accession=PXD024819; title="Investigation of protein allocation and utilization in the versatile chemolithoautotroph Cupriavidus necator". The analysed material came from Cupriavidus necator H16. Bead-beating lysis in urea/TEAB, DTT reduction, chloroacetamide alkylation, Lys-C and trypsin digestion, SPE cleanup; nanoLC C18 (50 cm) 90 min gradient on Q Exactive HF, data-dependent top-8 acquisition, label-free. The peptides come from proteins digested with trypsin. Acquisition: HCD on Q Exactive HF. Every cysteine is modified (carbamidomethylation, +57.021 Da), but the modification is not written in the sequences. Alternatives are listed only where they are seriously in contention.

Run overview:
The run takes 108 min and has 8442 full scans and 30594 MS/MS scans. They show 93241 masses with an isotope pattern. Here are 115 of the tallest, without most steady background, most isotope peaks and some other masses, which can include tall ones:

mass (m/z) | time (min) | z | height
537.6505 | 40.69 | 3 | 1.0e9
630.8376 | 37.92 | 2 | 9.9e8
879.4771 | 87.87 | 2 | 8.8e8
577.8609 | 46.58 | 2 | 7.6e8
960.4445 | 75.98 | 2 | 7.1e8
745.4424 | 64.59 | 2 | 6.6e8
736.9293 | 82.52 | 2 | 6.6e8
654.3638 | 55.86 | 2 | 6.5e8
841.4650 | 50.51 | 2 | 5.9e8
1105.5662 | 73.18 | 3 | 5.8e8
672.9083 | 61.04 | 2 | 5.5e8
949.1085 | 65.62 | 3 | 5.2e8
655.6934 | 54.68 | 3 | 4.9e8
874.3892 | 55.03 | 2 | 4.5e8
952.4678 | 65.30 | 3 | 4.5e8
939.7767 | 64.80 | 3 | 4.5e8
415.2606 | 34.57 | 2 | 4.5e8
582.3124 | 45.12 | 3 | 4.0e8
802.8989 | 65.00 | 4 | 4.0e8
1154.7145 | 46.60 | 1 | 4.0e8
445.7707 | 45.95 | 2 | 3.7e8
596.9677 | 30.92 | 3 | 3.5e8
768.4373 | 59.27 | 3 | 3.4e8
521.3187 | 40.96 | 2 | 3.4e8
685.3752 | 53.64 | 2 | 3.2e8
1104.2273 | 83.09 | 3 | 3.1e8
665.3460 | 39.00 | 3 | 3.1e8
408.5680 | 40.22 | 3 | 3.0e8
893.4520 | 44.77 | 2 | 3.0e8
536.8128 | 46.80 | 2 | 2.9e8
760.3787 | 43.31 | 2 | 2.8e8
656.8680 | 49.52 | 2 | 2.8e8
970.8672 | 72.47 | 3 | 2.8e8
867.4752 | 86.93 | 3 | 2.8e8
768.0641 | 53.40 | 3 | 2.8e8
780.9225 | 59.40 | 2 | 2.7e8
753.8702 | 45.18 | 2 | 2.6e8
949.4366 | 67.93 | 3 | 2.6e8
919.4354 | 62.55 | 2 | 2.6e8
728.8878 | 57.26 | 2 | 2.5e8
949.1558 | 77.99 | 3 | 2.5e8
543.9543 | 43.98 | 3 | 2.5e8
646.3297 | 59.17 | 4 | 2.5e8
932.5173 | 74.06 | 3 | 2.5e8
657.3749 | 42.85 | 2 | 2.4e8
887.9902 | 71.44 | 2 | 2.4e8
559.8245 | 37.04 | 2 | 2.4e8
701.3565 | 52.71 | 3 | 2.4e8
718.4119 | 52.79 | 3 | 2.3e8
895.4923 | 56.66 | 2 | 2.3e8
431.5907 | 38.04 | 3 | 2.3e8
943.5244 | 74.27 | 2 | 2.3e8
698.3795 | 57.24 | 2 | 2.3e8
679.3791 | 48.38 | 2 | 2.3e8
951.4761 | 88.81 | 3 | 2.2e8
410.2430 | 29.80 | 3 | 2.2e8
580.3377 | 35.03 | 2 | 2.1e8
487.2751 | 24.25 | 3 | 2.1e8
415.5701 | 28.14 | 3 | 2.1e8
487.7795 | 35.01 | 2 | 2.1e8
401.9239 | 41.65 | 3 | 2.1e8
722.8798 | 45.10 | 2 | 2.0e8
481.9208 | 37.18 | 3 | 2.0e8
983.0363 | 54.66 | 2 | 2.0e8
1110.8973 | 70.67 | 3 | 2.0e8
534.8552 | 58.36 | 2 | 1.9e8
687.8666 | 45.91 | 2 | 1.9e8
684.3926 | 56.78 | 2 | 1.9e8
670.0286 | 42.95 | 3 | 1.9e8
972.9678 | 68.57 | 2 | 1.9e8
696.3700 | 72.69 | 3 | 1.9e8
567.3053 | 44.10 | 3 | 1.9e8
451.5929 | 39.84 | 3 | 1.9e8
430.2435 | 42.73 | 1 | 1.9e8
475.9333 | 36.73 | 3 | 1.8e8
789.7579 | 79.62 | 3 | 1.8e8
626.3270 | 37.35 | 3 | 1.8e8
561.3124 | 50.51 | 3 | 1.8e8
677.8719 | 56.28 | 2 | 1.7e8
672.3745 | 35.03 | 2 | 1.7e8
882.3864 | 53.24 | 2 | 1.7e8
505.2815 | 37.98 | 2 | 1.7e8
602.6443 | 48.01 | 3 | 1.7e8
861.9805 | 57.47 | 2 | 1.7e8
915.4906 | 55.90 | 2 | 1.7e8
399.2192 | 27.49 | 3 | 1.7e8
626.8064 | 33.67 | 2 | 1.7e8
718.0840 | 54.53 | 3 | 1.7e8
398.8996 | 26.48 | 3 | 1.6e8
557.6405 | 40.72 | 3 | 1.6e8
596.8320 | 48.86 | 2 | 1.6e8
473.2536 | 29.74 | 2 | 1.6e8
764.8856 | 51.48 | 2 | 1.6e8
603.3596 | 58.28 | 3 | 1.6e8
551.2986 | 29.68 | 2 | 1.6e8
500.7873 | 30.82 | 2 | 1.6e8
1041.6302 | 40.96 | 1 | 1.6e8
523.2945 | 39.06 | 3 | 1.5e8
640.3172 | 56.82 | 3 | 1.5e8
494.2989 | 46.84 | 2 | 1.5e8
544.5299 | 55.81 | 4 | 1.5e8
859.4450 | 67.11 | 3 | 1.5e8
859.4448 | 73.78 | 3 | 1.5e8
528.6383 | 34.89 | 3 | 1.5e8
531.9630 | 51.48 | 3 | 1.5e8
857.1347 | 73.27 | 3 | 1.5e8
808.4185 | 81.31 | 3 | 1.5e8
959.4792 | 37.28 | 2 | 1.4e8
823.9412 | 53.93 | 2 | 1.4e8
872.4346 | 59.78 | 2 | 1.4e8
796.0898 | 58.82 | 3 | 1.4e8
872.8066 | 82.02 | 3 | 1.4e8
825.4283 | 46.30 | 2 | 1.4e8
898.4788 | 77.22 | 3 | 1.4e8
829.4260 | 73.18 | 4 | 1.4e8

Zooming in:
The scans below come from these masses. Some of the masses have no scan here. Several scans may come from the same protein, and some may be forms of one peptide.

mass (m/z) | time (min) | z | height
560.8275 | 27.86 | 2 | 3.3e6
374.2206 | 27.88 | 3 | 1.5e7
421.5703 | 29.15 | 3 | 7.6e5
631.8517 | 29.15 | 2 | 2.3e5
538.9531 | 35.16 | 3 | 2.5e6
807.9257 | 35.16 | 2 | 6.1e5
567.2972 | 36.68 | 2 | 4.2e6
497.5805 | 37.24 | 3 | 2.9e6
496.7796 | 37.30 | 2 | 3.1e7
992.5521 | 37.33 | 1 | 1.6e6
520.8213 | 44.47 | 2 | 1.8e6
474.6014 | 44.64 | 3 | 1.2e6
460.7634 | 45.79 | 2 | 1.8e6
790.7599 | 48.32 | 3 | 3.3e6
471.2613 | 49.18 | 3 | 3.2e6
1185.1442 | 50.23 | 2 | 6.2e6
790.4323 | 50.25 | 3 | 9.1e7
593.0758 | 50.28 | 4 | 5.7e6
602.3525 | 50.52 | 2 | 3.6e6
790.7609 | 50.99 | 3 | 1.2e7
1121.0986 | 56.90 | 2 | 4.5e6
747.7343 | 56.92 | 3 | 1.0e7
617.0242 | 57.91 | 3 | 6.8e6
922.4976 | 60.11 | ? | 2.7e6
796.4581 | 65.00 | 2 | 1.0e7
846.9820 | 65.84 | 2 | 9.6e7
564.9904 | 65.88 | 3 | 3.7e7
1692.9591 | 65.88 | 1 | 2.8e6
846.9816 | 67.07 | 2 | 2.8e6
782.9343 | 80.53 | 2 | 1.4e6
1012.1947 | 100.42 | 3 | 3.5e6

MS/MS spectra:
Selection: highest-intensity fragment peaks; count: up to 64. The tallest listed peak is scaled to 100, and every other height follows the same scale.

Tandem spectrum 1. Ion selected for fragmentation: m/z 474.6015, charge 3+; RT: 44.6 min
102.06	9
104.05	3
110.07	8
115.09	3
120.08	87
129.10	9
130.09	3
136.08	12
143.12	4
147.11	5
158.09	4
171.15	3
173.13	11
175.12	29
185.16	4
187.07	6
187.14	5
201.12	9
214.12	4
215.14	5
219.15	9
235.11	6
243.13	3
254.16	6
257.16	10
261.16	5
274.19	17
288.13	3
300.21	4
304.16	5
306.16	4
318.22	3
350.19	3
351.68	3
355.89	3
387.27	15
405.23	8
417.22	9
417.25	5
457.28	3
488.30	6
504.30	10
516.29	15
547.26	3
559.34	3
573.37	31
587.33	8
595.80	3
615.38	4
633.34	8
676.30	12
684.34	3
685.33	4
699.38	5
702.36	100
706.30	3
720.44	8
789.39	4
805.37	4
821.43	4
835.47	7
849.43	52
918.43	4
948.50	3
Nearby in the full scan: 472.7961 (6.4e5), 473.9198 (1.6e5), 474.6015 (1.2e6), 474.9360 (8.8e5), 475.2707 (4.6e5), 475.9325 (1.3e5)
Interpreted peaks:
120.08 → immonium F
136.08 → immonium Y
158.09 → y1-NH3
173.13 → internal SI-CO
175.12 → y1
187.07 → internal AD
201.12 → internal SI
254.16 → b2
257.16 → y2-NH3
274.19 → y2
351.68 → b6++
387.27 → y3
417.22 → b3
457.28 → y4-NH3
488.30 → a4
516.29 → b4
559.34 → a5
573.37 → y5
587.33 → b5
684.34 → b6-H2O
685.33 → b6-NH3
702.36 → b6
720.44 → y6
821.43 → a7
835.47 → y7
849.43 → b7
948.50 → b8
Peptide: RPYVADFVSIVR
Chance of being right: 0.99

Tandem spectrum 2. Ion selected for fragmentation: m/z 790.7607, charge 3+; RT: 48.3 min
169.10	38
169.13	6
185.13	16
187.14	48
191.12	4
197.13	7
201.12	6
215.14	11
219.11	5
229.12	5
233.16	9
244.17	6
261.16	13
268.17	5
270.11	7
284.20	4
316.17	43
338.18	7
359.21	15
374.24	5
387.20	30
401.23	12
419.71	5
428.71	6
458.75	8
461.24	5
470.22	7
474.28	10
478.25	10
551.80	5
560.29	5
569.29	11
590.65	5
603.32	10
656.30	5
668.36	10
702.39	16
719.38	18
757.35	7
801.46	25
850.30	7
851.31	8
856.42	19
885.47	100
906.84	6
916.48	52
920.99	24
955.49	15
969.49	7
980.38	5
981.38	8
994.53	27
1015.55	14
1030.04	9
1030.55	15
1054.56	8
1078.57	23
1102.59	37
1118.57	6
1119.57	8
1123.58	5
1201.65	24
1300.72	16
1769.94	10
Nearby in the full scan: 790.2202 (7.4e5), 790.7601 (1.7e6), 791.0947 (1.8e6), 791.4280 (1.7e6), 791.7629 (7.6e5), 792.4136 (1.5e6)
Interpreted peaks:
169.10 → internal PA
187.14 → a2
191.12 → internal AF-CO
197.13 → b2-H2O
201.12 → internal TV
215.14 → b2
219.11 → internal AF
229.12 → internal VE
270.11 → internal PGD
284.20 → a3
316.17 → internal PAF
387.20 → internal PAFA
401.23 → y7++
458.75 → y8++
470.22 → internal PGDTV
474.28 → y4
551.80 → y10++
569.29 → internal PGDTVV
603.32 → y5
702.39 → y6
719.38 → y21+++
801.46 → y7
885.47 → y17++
916.48 → y8
920.99 → y18++
994.53 → y19++
1015.55 → y9
1030.04 → y20++
1030.55 → y20++ iso1
1078.57 → y21++
1102.59 → y10
1201.65 → y11
1300.72 → y12
1769.94 → y17
Peptide: TIPAFAPGDTVVVSVN(deam)VVEGNRK
Chance of being right: 0.99

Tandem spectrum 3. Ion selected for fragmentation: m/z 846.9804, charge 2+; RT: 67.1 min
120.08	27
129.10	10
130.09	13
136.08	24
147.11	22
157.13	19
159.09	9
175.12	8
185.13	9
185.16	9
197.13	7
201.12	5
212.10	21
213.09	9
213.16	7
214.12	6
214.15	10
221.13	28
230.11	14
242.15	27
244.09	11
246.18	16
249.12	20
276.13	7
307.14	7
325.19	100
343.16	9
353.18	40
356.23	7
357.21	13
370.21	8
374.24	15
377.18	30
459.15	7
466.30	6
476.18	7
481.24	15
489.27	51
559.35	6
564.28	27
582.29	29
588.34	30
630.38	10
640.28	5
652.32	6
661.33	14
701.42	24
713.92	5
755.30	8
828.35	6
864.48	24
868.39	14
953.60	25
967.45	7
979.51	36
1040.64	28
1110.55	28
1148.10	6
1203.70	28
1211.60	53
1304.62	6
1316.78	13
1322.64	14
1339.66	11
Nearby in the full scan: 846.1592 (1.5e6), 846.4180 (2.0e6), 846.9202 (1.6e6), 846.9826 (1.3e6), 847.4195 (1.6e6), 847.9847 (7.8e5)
Interpreted peaks:
120.08 → immonium F
129.10 → y1-H2O
130.09 → y1-NH3
136.08 → immonium Y
147.11 → y1
221.13 → a2
246.18 → y2
249.12 → b2
357.21 → y3-H2O
377.18 → b3
466.30 → internal PLIAA
559.35 → y5
630.38 → y6
713.92 → y13-H2O++
953.60 → y9
1040.64 → y10
1203.70 → y11
1316.78 → y12
Peptide: TFQLYSPLIAAIEVK
Chance of being right: 0.99

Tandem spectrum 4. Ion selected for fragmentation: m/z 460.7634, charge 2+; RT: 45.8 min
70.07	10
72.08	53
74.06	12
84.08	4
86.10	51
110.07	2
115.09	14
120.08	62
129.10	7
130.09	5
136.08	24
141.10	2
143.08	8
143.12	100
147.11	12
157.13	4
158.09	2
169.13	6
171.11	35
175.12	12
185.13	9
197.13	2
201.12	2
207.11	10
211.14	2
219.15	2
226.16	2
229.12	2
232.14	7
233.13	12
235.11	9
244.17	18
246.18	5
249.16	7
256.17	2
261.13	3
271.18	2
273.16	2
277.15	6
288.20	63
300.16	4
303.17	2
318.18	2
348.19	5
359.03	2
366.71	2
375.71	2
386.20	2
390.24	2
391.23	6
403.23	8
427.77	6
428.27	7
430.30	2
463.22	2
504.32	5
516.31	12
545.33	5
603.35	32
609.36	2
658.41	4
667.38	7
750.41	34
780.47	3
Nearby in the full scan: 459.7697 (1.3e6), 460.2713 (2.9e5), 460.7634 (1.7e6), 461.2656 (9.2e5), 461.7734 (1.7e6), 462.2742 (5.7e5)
Interpreted peaks:
72.08 → immonium V
86.10 → immonium L/I
120.08 → immonium F
143.12 → a2
158.09 → y1-NH3
171.11 → b2
175.12 → y1
201.12 → internal SI
207.11 → internal FS-CO
229.12 → internal ID
235.11 → internal FS
271.18 → y2-NH3
288.20 → y2
318.18 → b3
348.19 → internal FSI
366.71 → y6-H2O++
375.71 → y6++
386.20 → y3-NH3
403.23 → y3
463.22 → internal FSID
516.31 → y4
603.35 → y5
750.41 → y6
Peptide: AVFSIDIR
Chance of being right: 0.99

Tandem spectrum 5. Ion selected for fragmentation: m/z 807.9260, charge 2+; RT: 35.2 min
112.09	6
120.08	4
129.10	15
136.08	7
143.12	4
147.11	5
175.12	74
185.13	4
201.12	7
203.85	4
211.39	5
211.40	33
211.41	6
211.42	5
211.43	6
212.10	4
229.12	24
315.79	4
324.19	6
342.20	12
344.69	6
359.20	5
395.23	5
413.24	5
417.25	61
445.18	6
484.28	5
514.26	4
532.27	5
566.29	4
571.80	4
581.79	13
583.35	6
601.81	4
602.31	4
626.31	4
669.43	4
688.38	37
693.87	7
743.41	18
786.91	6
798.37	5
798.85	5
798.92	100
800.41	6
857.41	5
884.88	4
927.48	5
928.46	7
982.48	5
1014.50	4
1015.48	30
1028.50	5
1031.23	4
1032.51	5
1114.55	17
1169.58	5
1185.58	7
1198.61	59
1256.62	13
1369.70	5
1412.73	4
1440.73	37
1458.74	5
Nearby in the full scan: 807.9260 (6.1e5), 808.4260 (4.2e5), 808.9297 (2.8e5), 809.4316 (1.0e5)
Interpreted peaks:
112.09 → immonium R-NH3
175.12 → y1
185.13 → internal LA
201.12 → a2
229.12 → b2
324.19 → b3-H2O
342.20 → b3
395.23 → b4-H2O
413.24 → b4
417.25 → y3
484.28 → b5
514.26 → y4-H2O
532.27 → y4
566.29 → y10++
583.35 → b6
601.81 → y11++
602.31 → y11++ iso1
688.38 → y5
693.87 → y13++
743.41 → y14++
798.92 → prec-H2O++
857.41 → y7-NH3
927.48 → b10
928.46 → y8-NH3
1014.50 → y9-H2O
1015.48 → y9-NH3
1032.51 → y9
1114.55 → y10-NH3
1185.58 → y11-NH3
1198.61 → b12
1256.62 → y12-NH3
1369.70 → y13-NH3
1412.73 → a14
1440.73 → b14
Peptide: EVLAAVSAADRDIER
Chance of being right: 0.99

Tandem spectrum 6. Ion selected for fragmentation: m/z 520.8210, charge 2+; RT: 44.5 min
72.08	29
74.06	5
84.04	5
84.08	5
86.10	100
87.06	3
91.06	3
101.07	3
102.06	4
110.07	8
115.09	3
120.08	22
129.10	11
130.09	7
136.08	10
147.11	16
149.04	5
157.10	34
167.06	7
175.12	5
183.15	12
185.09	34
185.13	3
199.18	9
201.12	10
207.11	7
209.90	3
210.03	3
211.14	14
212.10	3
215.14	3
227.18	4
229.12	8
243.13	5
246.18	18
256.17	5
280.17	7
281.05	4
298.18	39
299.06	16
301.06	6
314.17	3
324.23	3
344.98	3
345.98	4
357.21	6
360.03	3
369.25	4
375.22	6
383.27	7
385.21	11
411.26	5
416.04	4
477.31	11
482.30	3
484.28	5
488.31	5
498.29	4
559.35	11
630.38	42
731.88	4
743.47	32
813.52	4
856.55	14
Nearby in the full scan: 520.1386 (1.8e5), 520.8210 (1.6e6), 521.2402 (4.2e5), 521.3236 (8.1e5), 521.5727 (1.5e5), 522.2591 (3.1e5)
Against scan 3, the neutral mass is about 652.32 Da lighter. Recurring here: scan 3's y1, y2, y5 and y6.
Interpreted peaks:
72.08 → immonium V
84.04 → immonium E-H2O
84.08 → immonium K-NH3
86.10 → immonium L/I
102.06 → immonium E
129.10 → y1-H2O
130.09 → y1-NH3
147.11 → y1
157.10 → a2
183.15 → internal PL-CO
185.09 → b2
185.13 → internal IA
199.18 → internal LI-CO
201.12 → internal EV-CO
211.14 → internal PL
215.14 → internal IE-CO
227.18 → internal LI
229.12 → internal EV
243.13 → internal IE
246.18 → y2
256.17 → internal IAA
280.17 → b3-H2O
298.18 → b3
314.17 → internal AIE
324.23 → internal PLI
357.21 → y3-H2O
369.25 → internal LIAA
375.22 → y3
383.27 → a4
385.21 → internal AAIE
411.26 → b4
477.31 → y9++
482.30 → b5
488.31 → y4
559.35 → y5
630.38 → y6
743.47 → y7
856.55 → y8
Peptide: SPLIAAIEVK
Chance of being right: 0.99

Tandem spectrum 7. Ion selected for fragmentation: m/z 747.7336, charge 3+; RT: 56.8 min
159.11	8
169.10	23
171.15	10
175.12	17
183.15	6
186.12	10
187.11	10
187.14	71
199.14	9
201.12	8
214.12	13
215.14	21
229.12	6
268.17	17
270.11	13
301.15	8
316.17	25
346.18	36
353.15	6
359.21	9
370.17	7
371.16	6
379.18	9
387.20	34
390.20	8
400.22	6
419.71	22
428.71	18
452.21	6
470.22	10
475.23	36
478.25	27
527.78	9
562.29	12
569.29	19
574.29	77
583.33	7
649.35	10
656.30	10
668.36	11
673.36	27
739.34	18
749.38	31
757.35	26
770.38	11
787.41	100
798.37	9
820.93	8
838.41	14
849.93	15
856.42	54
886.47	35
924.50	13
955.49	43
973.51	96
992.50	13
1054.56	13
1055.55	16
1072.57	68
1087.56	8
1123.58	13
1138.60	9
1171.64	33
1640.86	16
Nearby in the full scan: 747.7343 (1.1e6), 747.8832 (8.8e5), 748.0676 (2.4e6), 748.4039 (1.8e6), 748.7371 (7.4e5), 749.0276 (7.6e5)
Relative to scan 2, the neutral mass is about 129.08 Da lighter. The peaks in common include scan 2's b2. Moved by the same mass: that scan's y8 to 787.41 (y7 here), y9 to 886.47 (y8 here), y10 to 973.51 (y9 here), y11 to 1072.57 (y10 here), y12 to 1171.64 (y11 here).
Interpreted peaks:
159.11 → internal VS-CO
169.10 → internal PA
171.15 → internal VV-CO
175.12 → y1
186.12 → internal VN-CO
187.11 → internal VS
187.14 → a2
199.14 → internal VV
201.12 → internal TV
214.12 → internal VN
215.14 → b2
229.12 → internal VE
270.11 → internal PGD
301.15 → internal SVN
316.17 → internal PAF
346.18 → y3
371.16 → internal PGDT
387.20 → internal PAFA
400.22 → internal VSVN
470.22 → internal PGDTV
475.23 → y4
478.25 → y9-H2O++
527.78 → y10-H2O++
569.29 → internal PGDTVV
574.29 → y5
583.33 → b6-H2O
673.36 → y6
770.38 → y7-NH3
787.41 → y7
820.93 → y16++
886.47 → y8
955.49 → y9-H2O
973.51 → y9
1054.56 → y10-H2O
1055.55 → y10-NH3
1072.57 → y10
1171.64 → y11
1640.86 → y16
Peptide: TIPAFAPGDTVVVSVNVVEGNR
Chance of being right: 0.99

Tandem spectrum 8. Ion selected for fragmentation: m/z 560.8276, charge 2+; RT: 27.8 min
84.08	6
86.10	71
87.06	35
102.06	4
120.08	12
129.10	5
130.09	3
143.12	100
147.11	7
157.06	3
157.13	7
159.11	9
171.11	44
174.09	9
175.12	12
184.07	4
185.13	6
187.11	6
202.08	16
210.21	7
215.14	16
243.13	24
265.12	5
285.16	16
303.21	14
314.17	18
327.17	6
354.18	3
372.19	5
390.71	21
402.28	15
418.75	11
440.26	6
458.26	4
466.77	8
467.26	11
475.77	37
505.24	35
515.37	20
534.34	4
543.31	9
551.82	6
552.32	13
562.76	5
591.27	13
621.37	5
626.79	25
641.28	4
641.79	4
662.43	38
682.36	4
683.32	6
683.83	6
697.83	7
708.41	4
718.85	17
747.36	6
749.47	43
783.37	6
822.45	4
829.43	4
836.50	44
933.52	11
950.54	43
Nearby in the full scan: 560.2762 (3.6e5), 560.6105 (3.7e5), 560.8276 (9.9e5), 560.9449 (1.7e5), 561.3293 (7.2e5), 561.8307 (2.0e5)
Interpreted peaks:
84.08 → immonium K-NH3
86.10 → immonium L/I
87.06 → immonium N
120.08 → immonium F
129.10 → y1-H2O
130.09 → y1-NH3
143.12 → a2
147.11 → y1
171.11 → b2
174.09 → internal NS-CO
184.07 → internal NS-H2O
202.08 → internal NS
285.16 → b3
303.21 → y2
354.18 → b4-H2O
372.19 → b4
402.28 → y3
418.75 → y7++
466.77 → y8-H2O++
467.26 → y8-NH3++
475.77 → y8++
515.37 → y4
551.82 → prec-H2O++
552.32 → prec-NH3++
662.43 → y5
749.47 → y6
836.50 → y7
933.52 → y8-NH3
950.54 → y8
Peptide: GLNSSFIVRK
Chance of being right: 0.99

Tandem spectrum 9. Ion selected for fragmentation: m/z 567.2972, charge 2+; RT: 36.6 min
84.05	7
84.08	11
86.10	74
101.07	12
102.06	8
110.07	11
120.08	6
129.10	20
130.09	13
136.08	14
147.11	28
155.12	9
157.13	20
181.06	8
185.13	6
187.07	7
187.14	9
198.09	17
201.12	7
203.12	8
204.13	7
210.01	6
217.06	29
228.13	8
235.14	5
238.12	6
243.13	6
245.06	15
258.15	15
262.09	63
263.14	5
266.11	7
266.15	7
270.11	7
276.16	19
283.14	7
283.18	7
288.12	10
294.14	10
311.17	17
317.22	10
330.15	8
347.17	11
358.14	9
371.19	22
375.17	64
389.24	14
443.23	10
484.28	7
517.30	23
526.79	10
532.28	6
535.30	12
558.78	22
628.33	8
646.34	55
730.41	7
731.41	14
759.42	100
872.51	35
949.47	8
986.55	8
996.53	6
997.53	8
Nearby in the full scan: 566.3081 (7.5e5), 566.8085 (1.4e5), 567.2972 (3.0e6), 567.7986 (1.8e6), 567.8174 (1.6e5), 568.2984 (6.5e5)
Interpreted peaks:
84.05 → immonium E-H2O
84.08 → immonium K-NH3
86.10 → immonium L/I
101.07 → immonium Q
102.06 → immonium E
129.10 → y1-H2O
130.09 → y1-NH3
147.11 → y1
198.09 → b2-CH4SO
228.13 → internal NI
243.13 → internal IE
245.06 → b2-NH3
258.15 → y2-H2O
262.09 → b2
276.16 → y2
311.17 → b3-CH4SO
347.17 → a3
358.14 → b3-NH3
371.19 → internal IEQ
375.17 → b3
389.24 → y3
484.28 → internal IIEQ
517.30 → y4
535.30 → prec-CH4SO++
558.78 → prec-NH3++
628.33 → y5-H2O
646.34 → y5
759.42 → y6
872.51 → y7
986.55 → y8
Peptide: M(ox)NIIEQIEK
Chance of being right: 0.99

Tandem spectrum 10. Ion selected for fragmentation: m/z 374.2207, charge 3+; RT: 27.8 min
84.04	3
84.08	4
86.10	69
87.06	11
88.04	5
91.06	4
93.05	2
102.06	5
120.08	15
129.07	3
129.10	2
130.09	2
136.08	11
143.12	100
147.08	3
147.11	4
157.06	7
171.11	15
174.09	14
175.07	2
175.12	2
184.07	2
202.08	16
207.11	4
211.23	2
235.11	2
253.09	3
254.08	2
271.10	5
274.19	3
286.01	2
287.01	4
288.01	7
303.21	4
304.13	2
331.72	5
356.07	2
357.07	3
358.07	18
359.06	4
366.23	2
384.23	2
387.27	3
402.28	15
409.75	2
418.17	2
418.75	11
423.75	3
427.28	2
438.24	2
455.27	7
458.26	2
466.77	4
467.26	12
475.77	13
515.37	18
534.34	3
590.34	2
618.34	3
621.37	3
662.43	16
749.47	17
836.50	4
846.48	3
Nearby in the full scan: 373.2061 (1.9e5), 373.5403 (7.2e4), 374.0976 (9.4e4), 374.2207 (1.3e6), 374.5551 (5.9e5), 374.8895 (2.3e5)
Same neutral mass as scan 8, at another charge and at about the same time. Shared peaks include scan 8's y2, y3, y4, y5, y6, y7, y7++ and y8++.
Interpreted peaks:
84.08 → immonium K-NH3
86.10 → immonium L/I
87.06 → immonium N
120.08 → immonium F
129.10 → y1-H2O
130.09 → y1-NH3
143.12 → a2
147.08 → internal SS-CO
147.11 → y1
157.06 → internal SS-H2O
171.11 → b2
174.09 → internal NS-CO
175.07 → internal SS
184.07 → internal NS-H2O
202.08 → internal NS
207.11 → internal SF-CO
235.11 → internal SF
303.21 → y2
331.72 → y5++
366.23 → y6-H2O++
402.28 → y3
409.75 → y7-H2O++
418.75 → y7++
466.77 → y8-H2O++
467.26 → y8-NH3++
475.77 → y8++
515.37 → y4
662.43 → y5
749.47 → y6
836.50 → y7
Peptide: GLNSSFIVRK
Chance of being right: 0.99

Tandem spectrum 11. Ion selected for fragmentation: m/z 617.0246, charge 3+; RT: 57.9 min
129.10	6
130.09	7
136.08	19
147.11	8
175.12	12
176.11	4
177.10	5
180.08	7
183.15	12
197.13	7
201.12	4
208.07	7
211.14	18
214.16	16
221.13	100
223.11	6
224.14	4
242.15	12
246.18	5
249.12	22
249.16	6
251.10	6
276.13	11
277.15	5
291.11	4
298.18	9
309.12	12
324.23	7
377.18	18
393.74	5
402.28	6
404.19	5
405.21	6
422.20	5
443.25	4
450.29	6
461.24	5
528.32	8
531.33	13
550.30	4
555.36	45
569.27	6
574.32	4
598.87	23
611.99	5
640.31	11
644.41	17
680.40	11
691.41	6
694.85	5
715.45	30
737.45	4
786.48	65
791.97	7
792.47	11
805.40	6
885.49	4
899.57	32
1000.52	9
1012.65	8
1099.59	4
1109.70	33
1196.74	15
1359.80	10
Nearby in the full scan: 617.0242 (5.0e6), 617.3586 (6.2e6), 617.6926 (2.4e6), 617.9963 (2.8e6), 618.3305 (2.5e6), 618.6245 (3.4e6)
Relative to scan 3, this peptide measures about 156.11 Da heavier. Shared peaks include that scan's b2 and b3. Moved by the same mass: scan 3's y2 to 402.28 (y3 here), y5 to 715.45 (y6 here), y6 to 786.48 (y7 here), y9 to 1109.70 (y10 here), y10 to 1196.74 (y11 here).
Interpreted peaks:
136.08 → immonium Y
175.12 → y1
183.15 → internal PL-CO
211.14 → internal PL
214.16 → internal QL-CO
221.13 → a2
223.11 → internal YS-CO
242.15 → internal QL
249.12 → b2
249.16 → internal LY-CO
251.10 → internal YS
276.13 → internal FQ
277.15 → internal LY
298.18 → internal SPL
324.23 → internal PLI
377.18 → b3
393.74 → y7++
402.28 → y3
405.21 → internal QLY
450.29 → y8++
461.24 → internal LYSP
531.33 → y4
555.36 → y10++
598.87 → y11++
644.41 → y5
680.40 → y12++
715.45 → y6
786.48 → y7
791.97 → y14-H2O++
792.47 → y14-NH3++
899.57 → y8
1012.65 → y9
1109.70 → y10
1196.74 → y11
1359.80 → y12
Peptide: TFQLYSPLIAAIEVKR
Chance of being right: 0.99

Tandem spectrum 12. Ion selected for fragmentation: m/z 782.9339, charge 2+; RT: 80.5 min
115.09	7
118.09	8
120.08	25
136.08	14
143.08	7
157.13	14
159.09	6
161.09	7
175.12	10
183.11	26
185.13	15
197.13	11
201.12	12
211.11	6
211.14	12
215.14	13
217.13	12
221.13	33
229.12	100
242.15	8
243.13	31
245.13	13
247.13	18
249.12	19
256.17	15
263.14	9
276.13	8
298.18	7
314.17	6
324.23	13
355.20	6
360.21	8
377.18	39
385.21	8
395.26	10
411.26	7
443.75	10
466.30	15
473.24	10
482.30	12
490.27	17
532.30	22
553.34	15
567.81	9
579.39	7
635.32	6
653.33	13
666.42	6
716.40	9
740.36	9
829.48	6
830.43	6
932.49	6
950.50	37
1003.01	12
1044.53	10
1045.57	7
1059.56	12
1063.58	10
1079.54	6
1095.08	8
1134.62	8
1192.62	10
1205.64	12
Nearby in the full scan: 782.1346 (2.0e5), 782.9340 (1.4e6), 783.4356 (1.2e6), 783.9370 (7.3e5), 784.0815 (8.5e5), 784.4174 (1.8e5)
Relative to scan 3, the neutral mass is about 128.09 Da lighter. Recurring here: that scan's b2 and b3. Moved by the same mass: that scan's y2 to 118.09 (y1 here).
Interpreted peaks:
115.09 → internal AA-CO
118.09 → y1
120.08 → immonium F
136.08 → immonium Y
143.08 → internal AA
157.13 → internal IA-CO
185.13 → internal IA
211.14 → internal PL
215.14 → internal IE-CO
221.13 → a2
229.12 → y2-H2O
242.15 → internal QL
243.13 → internal IE
247.13 → y2
249.12 → b2
256.17 → internal IAA
276.13 → internal FQ
298.18 → internal SPL
314.17 → internal AIE
324.23 → internal PLI
360.21 → y3
377.18 → b3
385.21 → internal AAIE
395.26 → internal PLIA
411.26 → internal SPLI
466.30 → internal PLIAA
473.24 → b4-NH3
490.27 → b4
579.39 → internal PLIAAI
635.32 → b5-H2O
653.33 → b5
740.36 → b6
932.49 → b8-H2O
950.50 → b8
1045.57 → b9-H2O
1063.58 → b9
1134.62 → b10
Peptide: TFQLYSPLIAAIEV
Chance of being right: 0.99

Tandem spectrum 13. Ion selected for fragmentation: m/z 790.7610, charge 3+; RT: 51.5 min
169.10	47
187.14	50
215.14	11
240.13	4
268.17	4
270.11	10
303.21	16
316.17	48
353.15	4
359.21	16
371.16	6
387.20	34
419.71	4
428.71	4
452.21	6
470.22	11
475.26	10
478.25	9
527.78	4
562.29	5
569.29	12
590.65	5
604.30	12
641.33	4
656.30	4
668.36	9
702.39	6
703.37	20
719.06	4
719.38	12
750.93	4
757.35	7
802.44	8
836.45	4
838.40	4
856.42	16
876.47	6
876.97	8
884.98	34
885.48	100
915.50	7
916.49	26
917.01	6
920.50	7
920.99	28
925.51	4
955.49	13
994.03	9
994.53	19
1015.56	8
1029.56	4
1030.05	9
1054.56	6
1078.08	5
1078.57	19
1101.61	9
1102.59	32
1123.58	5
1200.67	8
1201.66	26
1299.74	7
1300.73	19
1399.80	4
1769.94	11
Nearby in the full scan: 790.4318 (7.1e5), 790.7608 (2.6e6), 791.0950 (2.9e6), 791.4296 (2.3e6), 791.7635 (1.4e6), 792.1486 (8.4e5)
Same precursor as scan 2, but 3 min later. A modification may sit on another residue here, which would move the fragments between the two sites. Shared peaks include scan 2's y12, y17, y17++, y18++, y19++, y20++, y21++ and y21+++.
Interpreted peaks:
169.10 → internal PA
187.14 → a2
215.14 → b2
270.11 → internal PGD
303.21 → y2
316.17 → internal PAF
371.16 → internal PGDT
387.20 → internal PAFA
470.22 → internal PGDTV
475.26 → y4
569.29 → internal PGDTVV
604.30 → y5
703.37 → y6
719.38 → y21+++
750.93 → y14++
802.44 → y7
876.47 → y17-H2O++
876.97 → y17-NH3++
885.48 → y17++
916.49 → y8
920.99 → y18++
994.53 → y19++
1015.56 → y9
1030.05 → y20++
1078.57 → y21++
1102.59 → y10
1201.66 → y11
1300.73 → y12
1399.80 → y13
1769.94 → y17
Peptide: TIPAFAPGDTVVVSVNVVEGN(deam)RK
Chance of being right: 0.99

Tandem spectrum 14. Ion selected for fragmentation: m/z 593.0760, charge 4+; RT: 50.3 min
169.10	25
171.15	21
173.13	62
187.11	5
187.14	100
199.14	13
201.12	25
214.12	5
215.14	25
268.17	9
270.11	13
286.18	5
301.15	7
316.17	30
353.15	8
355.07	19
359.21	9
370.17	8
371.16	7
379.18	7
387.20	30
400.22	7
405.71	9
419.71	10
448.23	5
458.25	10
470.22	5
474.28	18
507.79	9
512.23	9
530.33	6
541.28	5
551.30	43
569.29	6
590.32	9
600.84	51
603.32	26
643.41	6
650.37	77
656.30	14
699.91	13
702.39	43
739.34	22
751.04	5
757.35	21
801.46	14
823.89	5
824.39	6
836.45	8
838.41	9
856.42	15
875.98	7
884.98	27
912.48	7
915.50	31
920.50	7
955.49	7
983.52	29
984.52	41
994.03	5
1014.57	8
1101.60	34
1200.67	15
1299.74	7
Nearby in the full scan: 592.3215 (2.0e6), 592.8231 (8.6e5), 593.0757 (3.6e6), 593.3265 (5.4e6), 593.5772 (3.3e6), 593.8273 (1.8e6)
Relative to scan 2, this peptide measures about 0.99 Da lighter. Shared peaks include that scan's b2, y4, y5, y6 and y7. Moved by the same mass, divided by the ion's charge: that scan's y8 to 915.50, y8++ to 458.25, y9 to 1014.57, y10 to 1101.60, y10++ to 551.30.
Interpreted peaks:
169.10 → internal PA
171.15 → internal VV-CO
173.13 → internal TV-CO
187.11 → internal VS
187.14 → a2
199.14 → internal VV
201.12 → internal TV
214.12 → internal VN
215.14 → b2
268.17 → internal VVS-H2O
270.11 → internal PGD
286.18 → internal VVS
301.15 → internal SVN
316.17 → internal PAF
371.16 → internal PGDT
387.20 → internal PAFA
400.22 → internal VSVN
458.25 → y8++
470.22 → internal PGDTV
474.28 → y4
507.79 → y9++
541.28 → internal PAFAPG
551.30 → y10++
569.29 → internal PGDTVV
590.32 → y17+++
600.84 → y11++
603.32 → y5
650.37 → y12++
699.91 → y13++
702.39 → y6
801.46 → y7
836.45 → y16++
875.98 → y17-H2O++
884.98 → y17++
915.50 → y8
920.50 → y18++
994.03 → y19++
1014.57 → y9
1101.60 → y10
1200.67 → y11
1299.74 → y12
Peptide: TIPAFAPGDTVVVSVNVVEGNRK
Chance of being right: 0.98

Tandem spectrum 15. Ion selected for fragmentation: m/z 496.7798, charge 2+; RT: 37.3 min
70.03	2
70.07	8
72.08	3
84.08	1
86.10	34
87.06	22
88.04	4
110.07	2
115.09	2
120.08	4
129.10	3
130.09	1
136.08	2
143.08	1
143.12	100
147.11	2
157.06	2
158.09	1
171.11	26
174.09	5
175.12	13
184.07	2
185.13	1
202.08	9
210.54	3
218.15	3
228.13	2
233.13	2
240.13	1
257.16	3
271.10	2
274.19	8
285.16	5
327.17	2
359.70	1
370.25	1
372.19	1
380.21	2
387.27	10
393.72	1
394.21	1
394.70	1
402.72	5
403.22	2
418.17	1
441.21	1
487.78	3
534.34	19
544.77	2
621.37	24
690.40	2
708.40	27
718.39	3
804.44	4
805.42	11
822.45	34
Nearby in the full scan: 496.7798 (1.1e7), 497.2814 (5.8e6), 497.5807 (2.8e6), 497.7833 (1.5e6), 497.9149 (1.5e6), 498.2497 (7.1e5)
Relative to scan 10, the neutral mass is about 128.10 Da lighter. Shared peaks include that scan's b2. Shifted by that mass: that scan's y2 to 175.12 (y1 here), y3 to 274.19 (y2 here), y4 to 387.27 (y3 here), y5 to 534.34 (y4 here), y6 to 621.37 (y5 here).
Interpreted peaks:
72.08 → immonium V
86.10 → immonium L/I
87.06 → immonium N
120.08 → immonium F
143.12 → a2
158.09 → y1-NH3
171.11 → b2
174.09 → internal NS-CO
175.12 → y1
184.07 → internal NS-H2O
202.08 → internal NS
228.13 → internal LN
257.16 → a3
274.19 → y2
285.16 → b3
370.25 → y3-NH3
372.19 → b4
387.27 → y3
402.72 → y7-H2O++
403.22 → y7-NH3++
441.21 → b5-H2O
487.78 → prec-H2O++
534.34 → y4
621.37 → y5
690.40 → y6-H2O
708.40 → y6
804.44 → y7-H2O
805.42 → y7-NH3
822.45 → y7
Peptide: GLNSSFIVR
Chance of being right: 0.99

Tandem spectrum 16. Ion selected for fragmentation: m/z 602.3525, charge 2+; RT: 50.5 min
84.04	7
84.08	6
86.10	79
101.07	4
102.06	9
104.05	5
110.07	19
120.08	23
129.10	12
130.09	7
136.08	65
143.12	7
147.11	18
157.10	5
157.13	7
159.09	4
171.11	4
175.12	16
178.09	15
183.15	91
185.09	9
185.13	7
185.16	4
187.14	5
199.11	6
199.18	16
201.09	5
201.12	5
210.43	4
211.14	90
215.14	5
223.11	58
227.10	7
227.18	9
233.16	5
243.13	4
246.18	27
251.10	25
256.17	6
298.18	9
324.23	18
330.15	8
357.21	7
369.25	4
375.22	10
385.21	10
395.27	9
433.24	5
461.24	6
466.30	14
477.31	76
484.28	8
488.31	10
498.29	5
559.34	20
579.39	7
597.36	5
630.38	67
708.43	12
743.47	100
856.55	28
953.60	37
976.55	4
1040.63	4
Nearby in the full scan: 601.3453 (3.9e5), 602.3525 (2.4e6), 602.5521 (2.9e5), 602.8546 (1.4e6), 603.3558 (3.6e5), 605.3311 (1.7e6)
Against scan 6, the neutral mass is about 163.06 Da heavier. Shared peaks include that scan's y2, y3, y4, y5, y6, y7, y8 and y9++. Shifted by that mass: that scan's b3 to 461.24 (b4 here).
Interpreted peaks:
84.04 → immonium E-H2O
84.08 → immonium K-NH3
86.10 → immonium L/I
102.06 → immonium E
129.10 → y1-H2O
130.09 → y1-NH3
136.08 → immonium Y
147.11 → y1
157.10 → internal SP-CO
157.13 → internal IA-CO
183.15 → internal PL-CO
185.09 → internal SP
185.13 → internal IA
199.18 → internal LI-CO
211.14 → internal PL
215.14 → internal IE-CO
223.11 → a2
227.18 → internal LI
243.13 → internal IE
246.18 → y2
251.10 → b2
256.17 → internal IAA
298.18 → internal SPL
324.23 → internal PLI
330.15 → b3-H2O
357.21 → y3-H2O
369.25 → internal LIAA
375.22 → y3
385.21 → internal AAIE
395.27 → internal PLIA
433.24 → a4
461.24 → b4
466.30 → internal PLIAA
477.31 → y9++
488.31 → y4
559.34 → y5
579.39 → internal PLIAAI
630.38 → y6
743.47 → y7
856.55 → y8
953.60 → y9
1040.63 → y10
Peptide: YSPLIAAIEVK
Chance of being right: 0.99

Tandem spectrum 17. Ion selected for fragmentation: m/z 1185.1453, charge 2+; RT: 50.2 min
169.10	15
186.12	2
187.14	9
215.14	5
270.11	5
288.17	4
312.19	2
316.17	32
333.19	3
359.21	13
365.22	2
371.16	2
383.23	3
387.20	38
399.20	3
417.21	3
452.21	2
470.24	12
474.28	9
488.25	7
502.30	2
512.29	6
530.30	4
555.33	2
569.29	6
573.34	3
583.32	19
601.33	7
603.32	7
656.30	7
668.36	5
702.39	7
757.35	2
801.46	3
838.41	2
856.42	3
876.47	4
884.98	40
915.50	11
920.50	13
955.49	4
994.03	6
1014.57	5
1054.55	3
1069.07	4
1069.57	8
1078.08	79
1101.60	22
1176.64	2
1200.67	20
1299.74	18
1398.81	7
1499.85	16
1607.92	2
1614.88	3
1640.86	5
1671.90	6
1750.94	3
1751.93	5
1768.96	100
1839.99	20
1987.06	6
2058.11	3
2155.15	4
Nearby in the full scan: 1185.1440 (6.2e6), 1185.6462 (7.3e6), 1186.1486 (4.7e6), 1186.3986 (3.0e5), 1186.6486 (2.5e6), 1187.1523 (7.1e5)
The same neutral mass as scan 14, at another charge and at about the same time. The peaks in common include that scan's y8, y9, y10, y11, y12, y17++, y18++ and y19++.
Interpreted peaks:
169.10 → internal PA
187.14 → a2
215.14 → b2
270.11 → internal PGD
312.19 → b3
316.17 → internal PAF
365.22 → b4-H2O
371.16 → internal PGDT
383.23 → b4
387.20 → internal PAFA
474.28 → y4
502.30 → a5
512.29 → b5-H2O
530.30 → b5
569.29 → internal PGDTVV
573.34 → a6
583.32 → b6-H2O
601.33 → b6
603.32 → y5
702.39 → y6
801.46 → y7
876.47 → y17-NH3++
884.98 → y17++
915.50 → y8
920.50 → y18++
994.03 → y19++
1014.57 → y9
1069.07 → y21-H2O++
1069.57 → y21-NH3++
1078.08 → y21++
1101.60 → y10
1176.64 → prec-NH3++
1200.67 → y11
1299.74 → y12
1398.81 → y13
1499.85 → y14
1614.88 → y15
1671.90 → y16
1750.94 → y17-H2O
1751.93 → y17-NH3
1768.96 → y17
1839.99 → y18
1987.06 → y19
2058.11 → y20
2155.15 → y21
Peptide: TIPAFAPGDTVVVSVNVVEGNRK
Chance of being right: 0.99

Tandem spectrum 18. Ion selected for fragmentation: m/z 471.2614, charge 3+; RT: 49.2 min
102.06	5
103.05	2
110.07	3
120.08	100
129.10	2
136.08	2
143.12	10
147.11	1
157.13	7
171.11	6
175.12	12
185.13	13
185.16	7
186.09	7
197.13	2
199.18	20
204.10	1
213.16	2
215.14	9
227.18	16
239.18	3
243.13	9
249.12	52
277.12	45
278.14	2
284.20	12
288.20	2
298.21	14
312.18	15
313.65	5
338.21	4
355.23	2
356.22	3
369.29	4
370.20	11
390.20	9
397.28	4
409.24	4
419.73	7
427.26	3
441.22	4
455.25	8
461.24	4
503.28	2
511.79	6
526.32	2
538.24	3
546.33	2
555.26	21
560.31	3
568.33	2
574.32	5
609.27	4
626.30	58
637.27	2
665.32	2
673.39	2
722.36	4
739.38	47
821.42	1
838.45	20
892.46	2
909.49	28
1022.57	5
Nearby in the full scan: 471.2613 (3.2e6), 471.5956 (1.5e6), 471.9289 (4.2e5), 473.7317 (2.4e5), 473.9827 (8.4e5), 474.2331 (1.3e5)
Interpreted peaks:
102.06 → immonium E
110.07 → immonium H
120.08 → immonium F
143.12 → internal AV-CO
157.13 → internal LA-CO
171.11 → internal AV
175.12 → y1
185.13 → internal LA
185.16 → internal VI-CO
199.18 → internal IL-CO
213.16 → internal VI
215.14 → internal EI-CO
227.18 → internal IL
243.13 → internal EI
249.12 → a2
277.12 → b2
278.14 → y4++
284.20 → internal LAV
298.21 → internal ILA
312.18 → y2
313.65 → y5++
338.21 → internal EIL-H2O
355.23 → internal AVIA
356.22 → internal EIL
370.20 → y6++
390.20 → b3
397.28 → internal ILAV
419.73 → y7++
427.26 → internal EILA
441.22 → y3
455.25 → y8++
503.28 → b4
511.79 → y9++
538.24 → y4-NH3
546.33 → a5
555.26 → y4
568.33 → y10++
574.32 → b5
609.27 → y5-NH3
626.30 → y5
673.39 → b6
722.36 → y6-NH3
739.38 → y6
821.42 → y7-NH3
838.45 → y7
892.46 → y8-NH3
909.49 → y8
1022.57 → y9
Peptide: FEILAVIANEHR
Chance of being right: 0.99

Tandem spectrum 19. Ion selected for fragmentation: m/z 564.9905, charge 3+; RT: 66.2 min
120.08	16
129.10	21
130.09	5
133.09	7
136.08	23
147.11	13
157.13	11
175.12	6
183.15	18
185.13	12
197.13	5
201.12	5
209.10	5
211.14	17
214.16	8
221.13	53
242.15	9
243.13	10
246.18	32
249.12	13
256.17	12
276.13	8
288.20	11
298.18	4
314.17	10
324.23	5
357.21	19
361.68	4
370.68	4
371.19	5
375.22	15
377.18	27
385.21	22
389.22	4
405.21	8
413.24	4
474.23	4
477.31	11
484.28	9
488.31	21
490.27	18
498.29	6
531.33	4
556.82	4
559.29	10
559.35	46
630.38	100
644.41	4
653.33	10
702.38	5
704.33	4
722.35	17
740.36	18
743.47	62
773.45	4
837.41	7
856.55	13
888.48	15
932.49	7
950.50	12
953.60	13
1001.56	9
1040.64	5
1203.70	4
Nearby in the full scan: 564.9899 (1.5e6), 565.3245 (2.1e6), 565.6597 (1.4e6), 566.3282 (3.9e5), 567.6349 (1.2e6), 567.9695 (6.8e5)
The same neutral mass as scan 3, at another charge. Recurring here: scan 3's b3, y1, y2, y5, y6, y9, y10 and y11.
Interpreted peaks:
120.08 → immonium F
129.10 → y1-H2O
130.09 → y1-NH3
136.08 → immonium Y
147.11 → y1
157.13 → internal IA-CO
183.15 → internal PL-CO
185.13 → internal IA
211.14 → internal PL
214.16 → internal QL-CO
221.13 → a2
242.15 → internal QL
243.13 → internal IE
246.18 → y2
249.12 → b2
256.17 → internal IAA
276.13 → internal FQ
298.18 → internal SPL
314.17 → internal AIE
324.23 → internal PLI
357.21 → y3-H2O
375.22 → y3
377.18 → b3
385.21 → internal AAIE
389.22 → internal FQL
405.21 → internal QLY
413.24 → internal AIEV
477.31 → y9++
488.31 → y4
490.27 → b4
559.35 → y5
630.38 → y6
653.33 → b5
722.35 → b6-H2O
740.36 → b6
743.47 → y7
837.41 → b7
856.55 → y8
932.49 → b8-H2O
950.50 → b8
953.60 → y9
1040.64 → y10
1203.70 → y11
Peptide: TFQLYSPLIAAIEVK
Chance of being right: 0.99

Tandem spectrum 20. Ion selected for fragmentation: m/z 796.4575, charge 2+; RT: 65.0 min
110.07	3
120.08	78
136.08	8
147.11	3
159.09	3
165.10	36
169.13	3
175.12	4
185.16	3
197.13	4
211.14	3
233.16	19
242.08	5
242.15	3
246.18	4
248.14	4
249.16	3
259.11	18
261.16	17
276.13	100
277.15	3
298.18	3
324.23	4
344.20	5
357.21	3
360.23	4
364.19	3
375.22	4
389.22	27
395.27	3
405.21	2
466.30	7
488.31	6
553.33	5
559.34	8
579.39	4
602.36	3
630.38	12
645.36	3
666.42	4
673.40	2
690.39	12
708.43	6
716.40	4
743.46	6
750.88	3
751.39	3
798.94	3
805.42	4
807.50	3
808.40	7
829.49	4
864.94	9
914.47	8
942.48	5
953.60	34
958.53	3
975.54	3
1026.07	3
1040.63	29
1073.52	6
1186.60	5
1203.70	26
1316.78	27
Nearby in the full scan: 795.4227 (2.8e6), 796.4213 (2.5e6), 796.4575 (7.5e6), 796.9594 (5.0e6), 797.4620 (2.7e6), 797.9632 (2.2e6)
Compared with scan 3, this peptide measures about 101.05 Da lighter. The peaks in common include that scan's y1, y2, y5, y6, y9, y10, y11 and y12. Moved by the same mass: that scan's b3 to 276.13 (b2 here).
Interpreted peaks:
120.08 → immonium F
136.08 → immonium Y
147.11 → y1
211.14 → internal PL
242.15 → internal QL
246.18 → y2
248.14 → a2
249.16 → internal LY-CO
259.11 → b2-NH3
276.13 → b2
277.15 → internal LY
298.18 → internal SPL
324.23 → internal PLI
357.21 → y3-H2O
364.19 → internal LYS
375.22 → y3
389.22 → b3
395.27 → internal PLIA
405.21 → internal QLY
466.30 → internal PLIAA
488.31 → y4
559.34 → y5
579.39 → internal PLIAAI
630.38 → y6
743.46 → y7
953.60 → y9
1040.63 → y10
1203.70 → y11
1316.78 → y12
Peptide: FQLYSPLIAAIEVK
Chance of being right: 0.99

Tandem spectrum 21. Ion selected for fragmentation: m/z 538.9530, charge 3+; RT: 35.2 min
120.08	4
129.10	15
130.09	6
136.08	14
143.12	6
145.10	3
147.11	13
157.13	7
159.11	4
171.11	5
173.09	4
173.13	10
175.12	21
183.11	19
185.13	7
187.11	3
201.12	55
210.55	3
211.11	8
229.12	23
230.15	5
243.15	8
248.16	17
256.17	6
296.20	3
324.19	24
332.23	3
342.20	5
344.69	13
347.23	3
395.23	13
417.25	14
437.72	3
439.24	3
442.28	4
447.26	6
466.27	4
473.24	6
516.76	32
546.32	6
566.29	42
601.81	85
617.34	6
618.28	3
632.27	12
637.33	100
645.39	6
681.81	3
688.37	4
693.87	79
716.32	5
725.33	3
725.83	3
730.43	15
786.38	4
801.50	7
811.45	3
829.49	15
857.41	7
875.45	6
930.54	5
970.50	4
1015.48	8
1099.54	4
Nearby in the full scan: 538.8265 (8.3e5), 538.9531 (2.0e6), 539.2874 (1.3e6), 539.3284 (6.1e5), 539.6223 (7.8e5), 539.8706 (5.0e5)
Same neutral mass as scan 5, at another charge and at about the same time. The peaks in common include scan 5's b2, b3, y1, y3, y5, y10++, y11++ and y13++.
Interpreted peaks:
143.12 → internal AV-CO
157.13 → internal LA-CO
159.11 → internal VS-CO
171.11 → internal AV
175.12 → y1
185.13 → internal LA
187.11 → internal VS
201.12 → a2
211.11 → b2-H2O
229.12 → b2
256.17 → internal LAA
324.19 → b3-H2O
342.20 → b3
344.69 → y5++
395.23 → b4-H2O
417.25 → y3
437.72 → y7++
466.27 → b5-H2O
473.24 → y8++
516.76 → y9++
566.29 → y10++
601.81 → y11++
637.33 → y12++
688.37 → y5
693.87 → y13++
786.38 → y6-NH3
857.41 → y7-NH3
1015.48 → y9-NH3
Peptide: EVLAAVSAADRDIER
Chance of being right: 0.99
Probable second peptide in the scan: RAFELLVTK (2+), giving y1 147.11, y2 248.16, y3 347.23, b5 617.34, b6 730.43, b7 829.49, b8 930.54

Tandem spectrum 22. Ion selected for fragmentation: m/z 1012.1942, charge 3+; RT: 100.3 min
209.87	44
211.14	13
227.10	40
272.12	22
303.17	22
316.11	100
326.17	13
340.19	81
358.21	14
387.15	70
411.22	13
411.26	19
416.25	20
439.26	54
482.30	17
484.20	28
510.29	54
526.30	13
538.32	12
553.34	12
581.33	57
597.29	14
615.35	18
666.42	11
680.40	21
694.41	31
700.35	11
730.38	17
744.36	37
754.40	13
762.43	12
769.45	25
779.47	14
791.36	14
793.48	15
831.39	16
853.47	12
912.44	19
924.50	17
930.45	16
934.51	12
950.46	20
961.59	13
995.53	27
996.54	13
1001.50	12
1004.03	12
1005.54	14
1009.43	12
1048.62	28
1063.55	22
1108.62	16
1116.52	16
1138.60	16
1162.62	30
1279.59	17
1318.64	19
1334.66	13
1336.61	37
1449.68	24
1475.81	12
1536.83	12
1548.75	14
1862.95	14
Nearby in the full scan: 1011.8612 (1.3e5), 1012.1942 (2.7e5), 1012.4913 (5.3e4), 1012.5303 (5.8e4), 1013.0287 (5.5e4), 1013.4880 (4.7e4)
Interpreted peaks: none made
Peptide: none found

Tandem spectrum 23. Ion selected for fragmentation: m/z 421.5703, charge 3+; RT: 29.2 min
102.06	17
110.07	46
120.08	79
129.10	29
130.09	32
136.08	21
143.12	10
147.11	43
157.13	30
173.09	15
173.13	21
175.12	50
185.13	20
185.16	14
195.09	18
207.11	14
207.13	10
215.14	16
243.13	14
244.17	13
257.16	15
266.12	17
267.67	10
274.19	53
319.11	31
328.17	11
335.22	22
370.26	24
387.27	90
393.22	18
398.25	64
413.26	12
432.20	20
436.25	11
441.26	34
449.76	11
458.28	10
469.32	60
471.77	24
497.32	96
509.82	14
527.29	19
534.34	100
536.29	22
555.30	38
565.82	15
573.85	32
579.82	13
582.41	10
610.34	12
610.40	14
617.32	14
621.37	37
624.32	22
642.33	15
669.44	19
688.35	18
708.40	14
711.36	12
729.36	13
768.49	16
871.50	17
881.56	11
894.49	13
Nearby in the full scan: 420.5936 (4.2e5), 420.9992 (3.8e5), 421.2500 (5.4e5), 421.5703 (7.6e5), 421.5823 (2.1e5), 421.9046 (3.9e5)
Relative to scan 15, the neutral mass is about 270.14 Da heavier. Shared peaks include scan 15's y1, y2, y3, y4, y5 and y6. Shifted by that mass: scan 15's b2 to 441.26 (b4 here), b3 to 555.30 (b5 here), b4 to 642.33 (b6 here).
Interpreted peaks:
120.08 → immonium F
175.12 → y1
257.16 → y2-NH3
267.67 → y4++
274.19 → y2
328.17 → b3
387.27 → y3
413.26 → a4
441.26 → b4
534.34 → y4
555.30 → b5
565.82 → y10-H2O++
621.37 → y5
624.32 → b6-H2O
642.33 → b6
708.40 → y6
711.36 → b7-H2O
729.36 → b7
Peptide: NRGLNSSFIVR
Chance of being right: 0.99
Probable second peptide in the scan: RLGAVIEASDVRPAVK (4+), giving y1 147.11, b4 398.25, b5 497.32, b6 610.40, y6 669.44, y8 871.50

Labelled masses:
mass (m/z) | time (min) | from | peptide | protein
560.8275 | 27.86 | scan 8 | GLNSSFIVRK | rplS
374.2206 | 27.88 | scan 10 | GLNSSFIVRK | rplS
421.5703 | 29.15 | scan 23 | NRGLNSSFIVR | rplS
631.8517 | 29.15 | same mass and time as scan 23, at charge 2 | NRGLNSSFIVR | rplS
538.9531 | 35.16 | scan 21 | EVLAAVSAADRDIER | HTH-type transcriptional regulator MetR (Q0K0V7)
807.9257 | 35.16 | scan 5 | EVLAAVSAADRDIER | HTH-type transcriptional regulator MetR (Q0K0V7)
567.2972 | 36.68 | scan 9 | M(ox)NIIEQIEK | rplS
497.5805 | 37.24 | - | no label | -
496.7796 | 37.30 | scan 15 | GLNSSFIVR | rplS
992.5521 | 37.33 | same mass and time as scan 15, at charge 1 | GLNSSFIVR | rplS
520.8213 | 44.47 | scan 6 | SPLIAAIEVK | rplS
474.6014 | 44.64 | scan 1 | RPYVADFVSIVR | HTH-type transcriptional regulator MetR (Q0K0V7)
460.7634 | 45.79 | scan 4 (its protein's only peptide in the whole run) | AVFSIDIR | Acetylornithine deacetylase/succinyl-diaminopimelate desuccinylase deacylase (Q0K5S4) (rests on one peptide)
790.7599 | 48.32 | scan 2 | TIPAFAPGDTVVVSVN(deam)VVEGNRK | rplS
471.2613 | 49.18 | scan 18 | FEILAVIANEHR | HTH-type transcriptional regulator MetR (Q0K0V7)
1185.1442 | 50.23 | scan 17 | TIPAFAPGDTVVVSVNVVEGNRK | rplS
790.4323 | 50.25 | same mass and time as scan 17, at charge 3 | TIPAFAPGDTVVVSVNVVEGNRK | rplS
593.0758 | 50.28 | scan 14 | TIPAFAPGDTVVVSVNVVEGNRK | rplS
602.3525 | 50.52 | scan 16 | YSPLIAAIEVK | rplS
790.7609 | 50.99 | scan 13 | TIPAFAPGDTVVVSVNVVEGN(deam)RK | rplS
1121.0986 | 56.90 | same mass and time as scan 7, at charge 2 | TIPAFAPGDTVVVSVNVVEGNR | rplS
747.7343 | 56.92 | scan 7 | TIPAFAPGDTVVVSVNVVEGNR | rplS
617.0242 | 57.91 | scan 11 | TFQLYSPLIAAIEVKR | rplS
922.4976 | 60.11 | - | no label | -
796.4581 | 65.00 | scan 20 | FQLYSPLIAAIEVK | rplS
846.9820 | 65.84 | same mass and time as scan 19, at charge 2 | TFQLYSPLIAAIEVK | rplS
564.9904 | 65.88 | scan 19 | TFQLYSPLIAAIEVK | rplS
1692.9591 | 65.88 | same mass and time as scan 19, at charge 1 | TFQLYSPLIAAIEVK | rplS
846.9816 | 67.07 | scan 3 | TFQLYSPLIAAIEVK | rplS
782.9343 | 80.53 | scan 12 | TFQLYSPLIAAIEV | rplS
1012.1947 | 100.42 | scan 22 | no label | -

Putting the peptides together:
- Scans 1, 5, 18 and 21: 3 peptides of HTH-type transcriptional regulator MetR (H16_B1580, Q0K0V7). These scans cover residues 71-85, 164-175 and 279-290 of its 307 residues.
- Scans 2, 3, 6, 7, 8, 9, 10, 11, 12, 13, 14, 15, 16, 17, 19, 20 and 23: 12 peptides of Large ribosomal subunit protein bL19 (rplS, Q0KD78). These scans cover residues 1-9, 20-42, 56-67 and 77-92 of its 130 residues.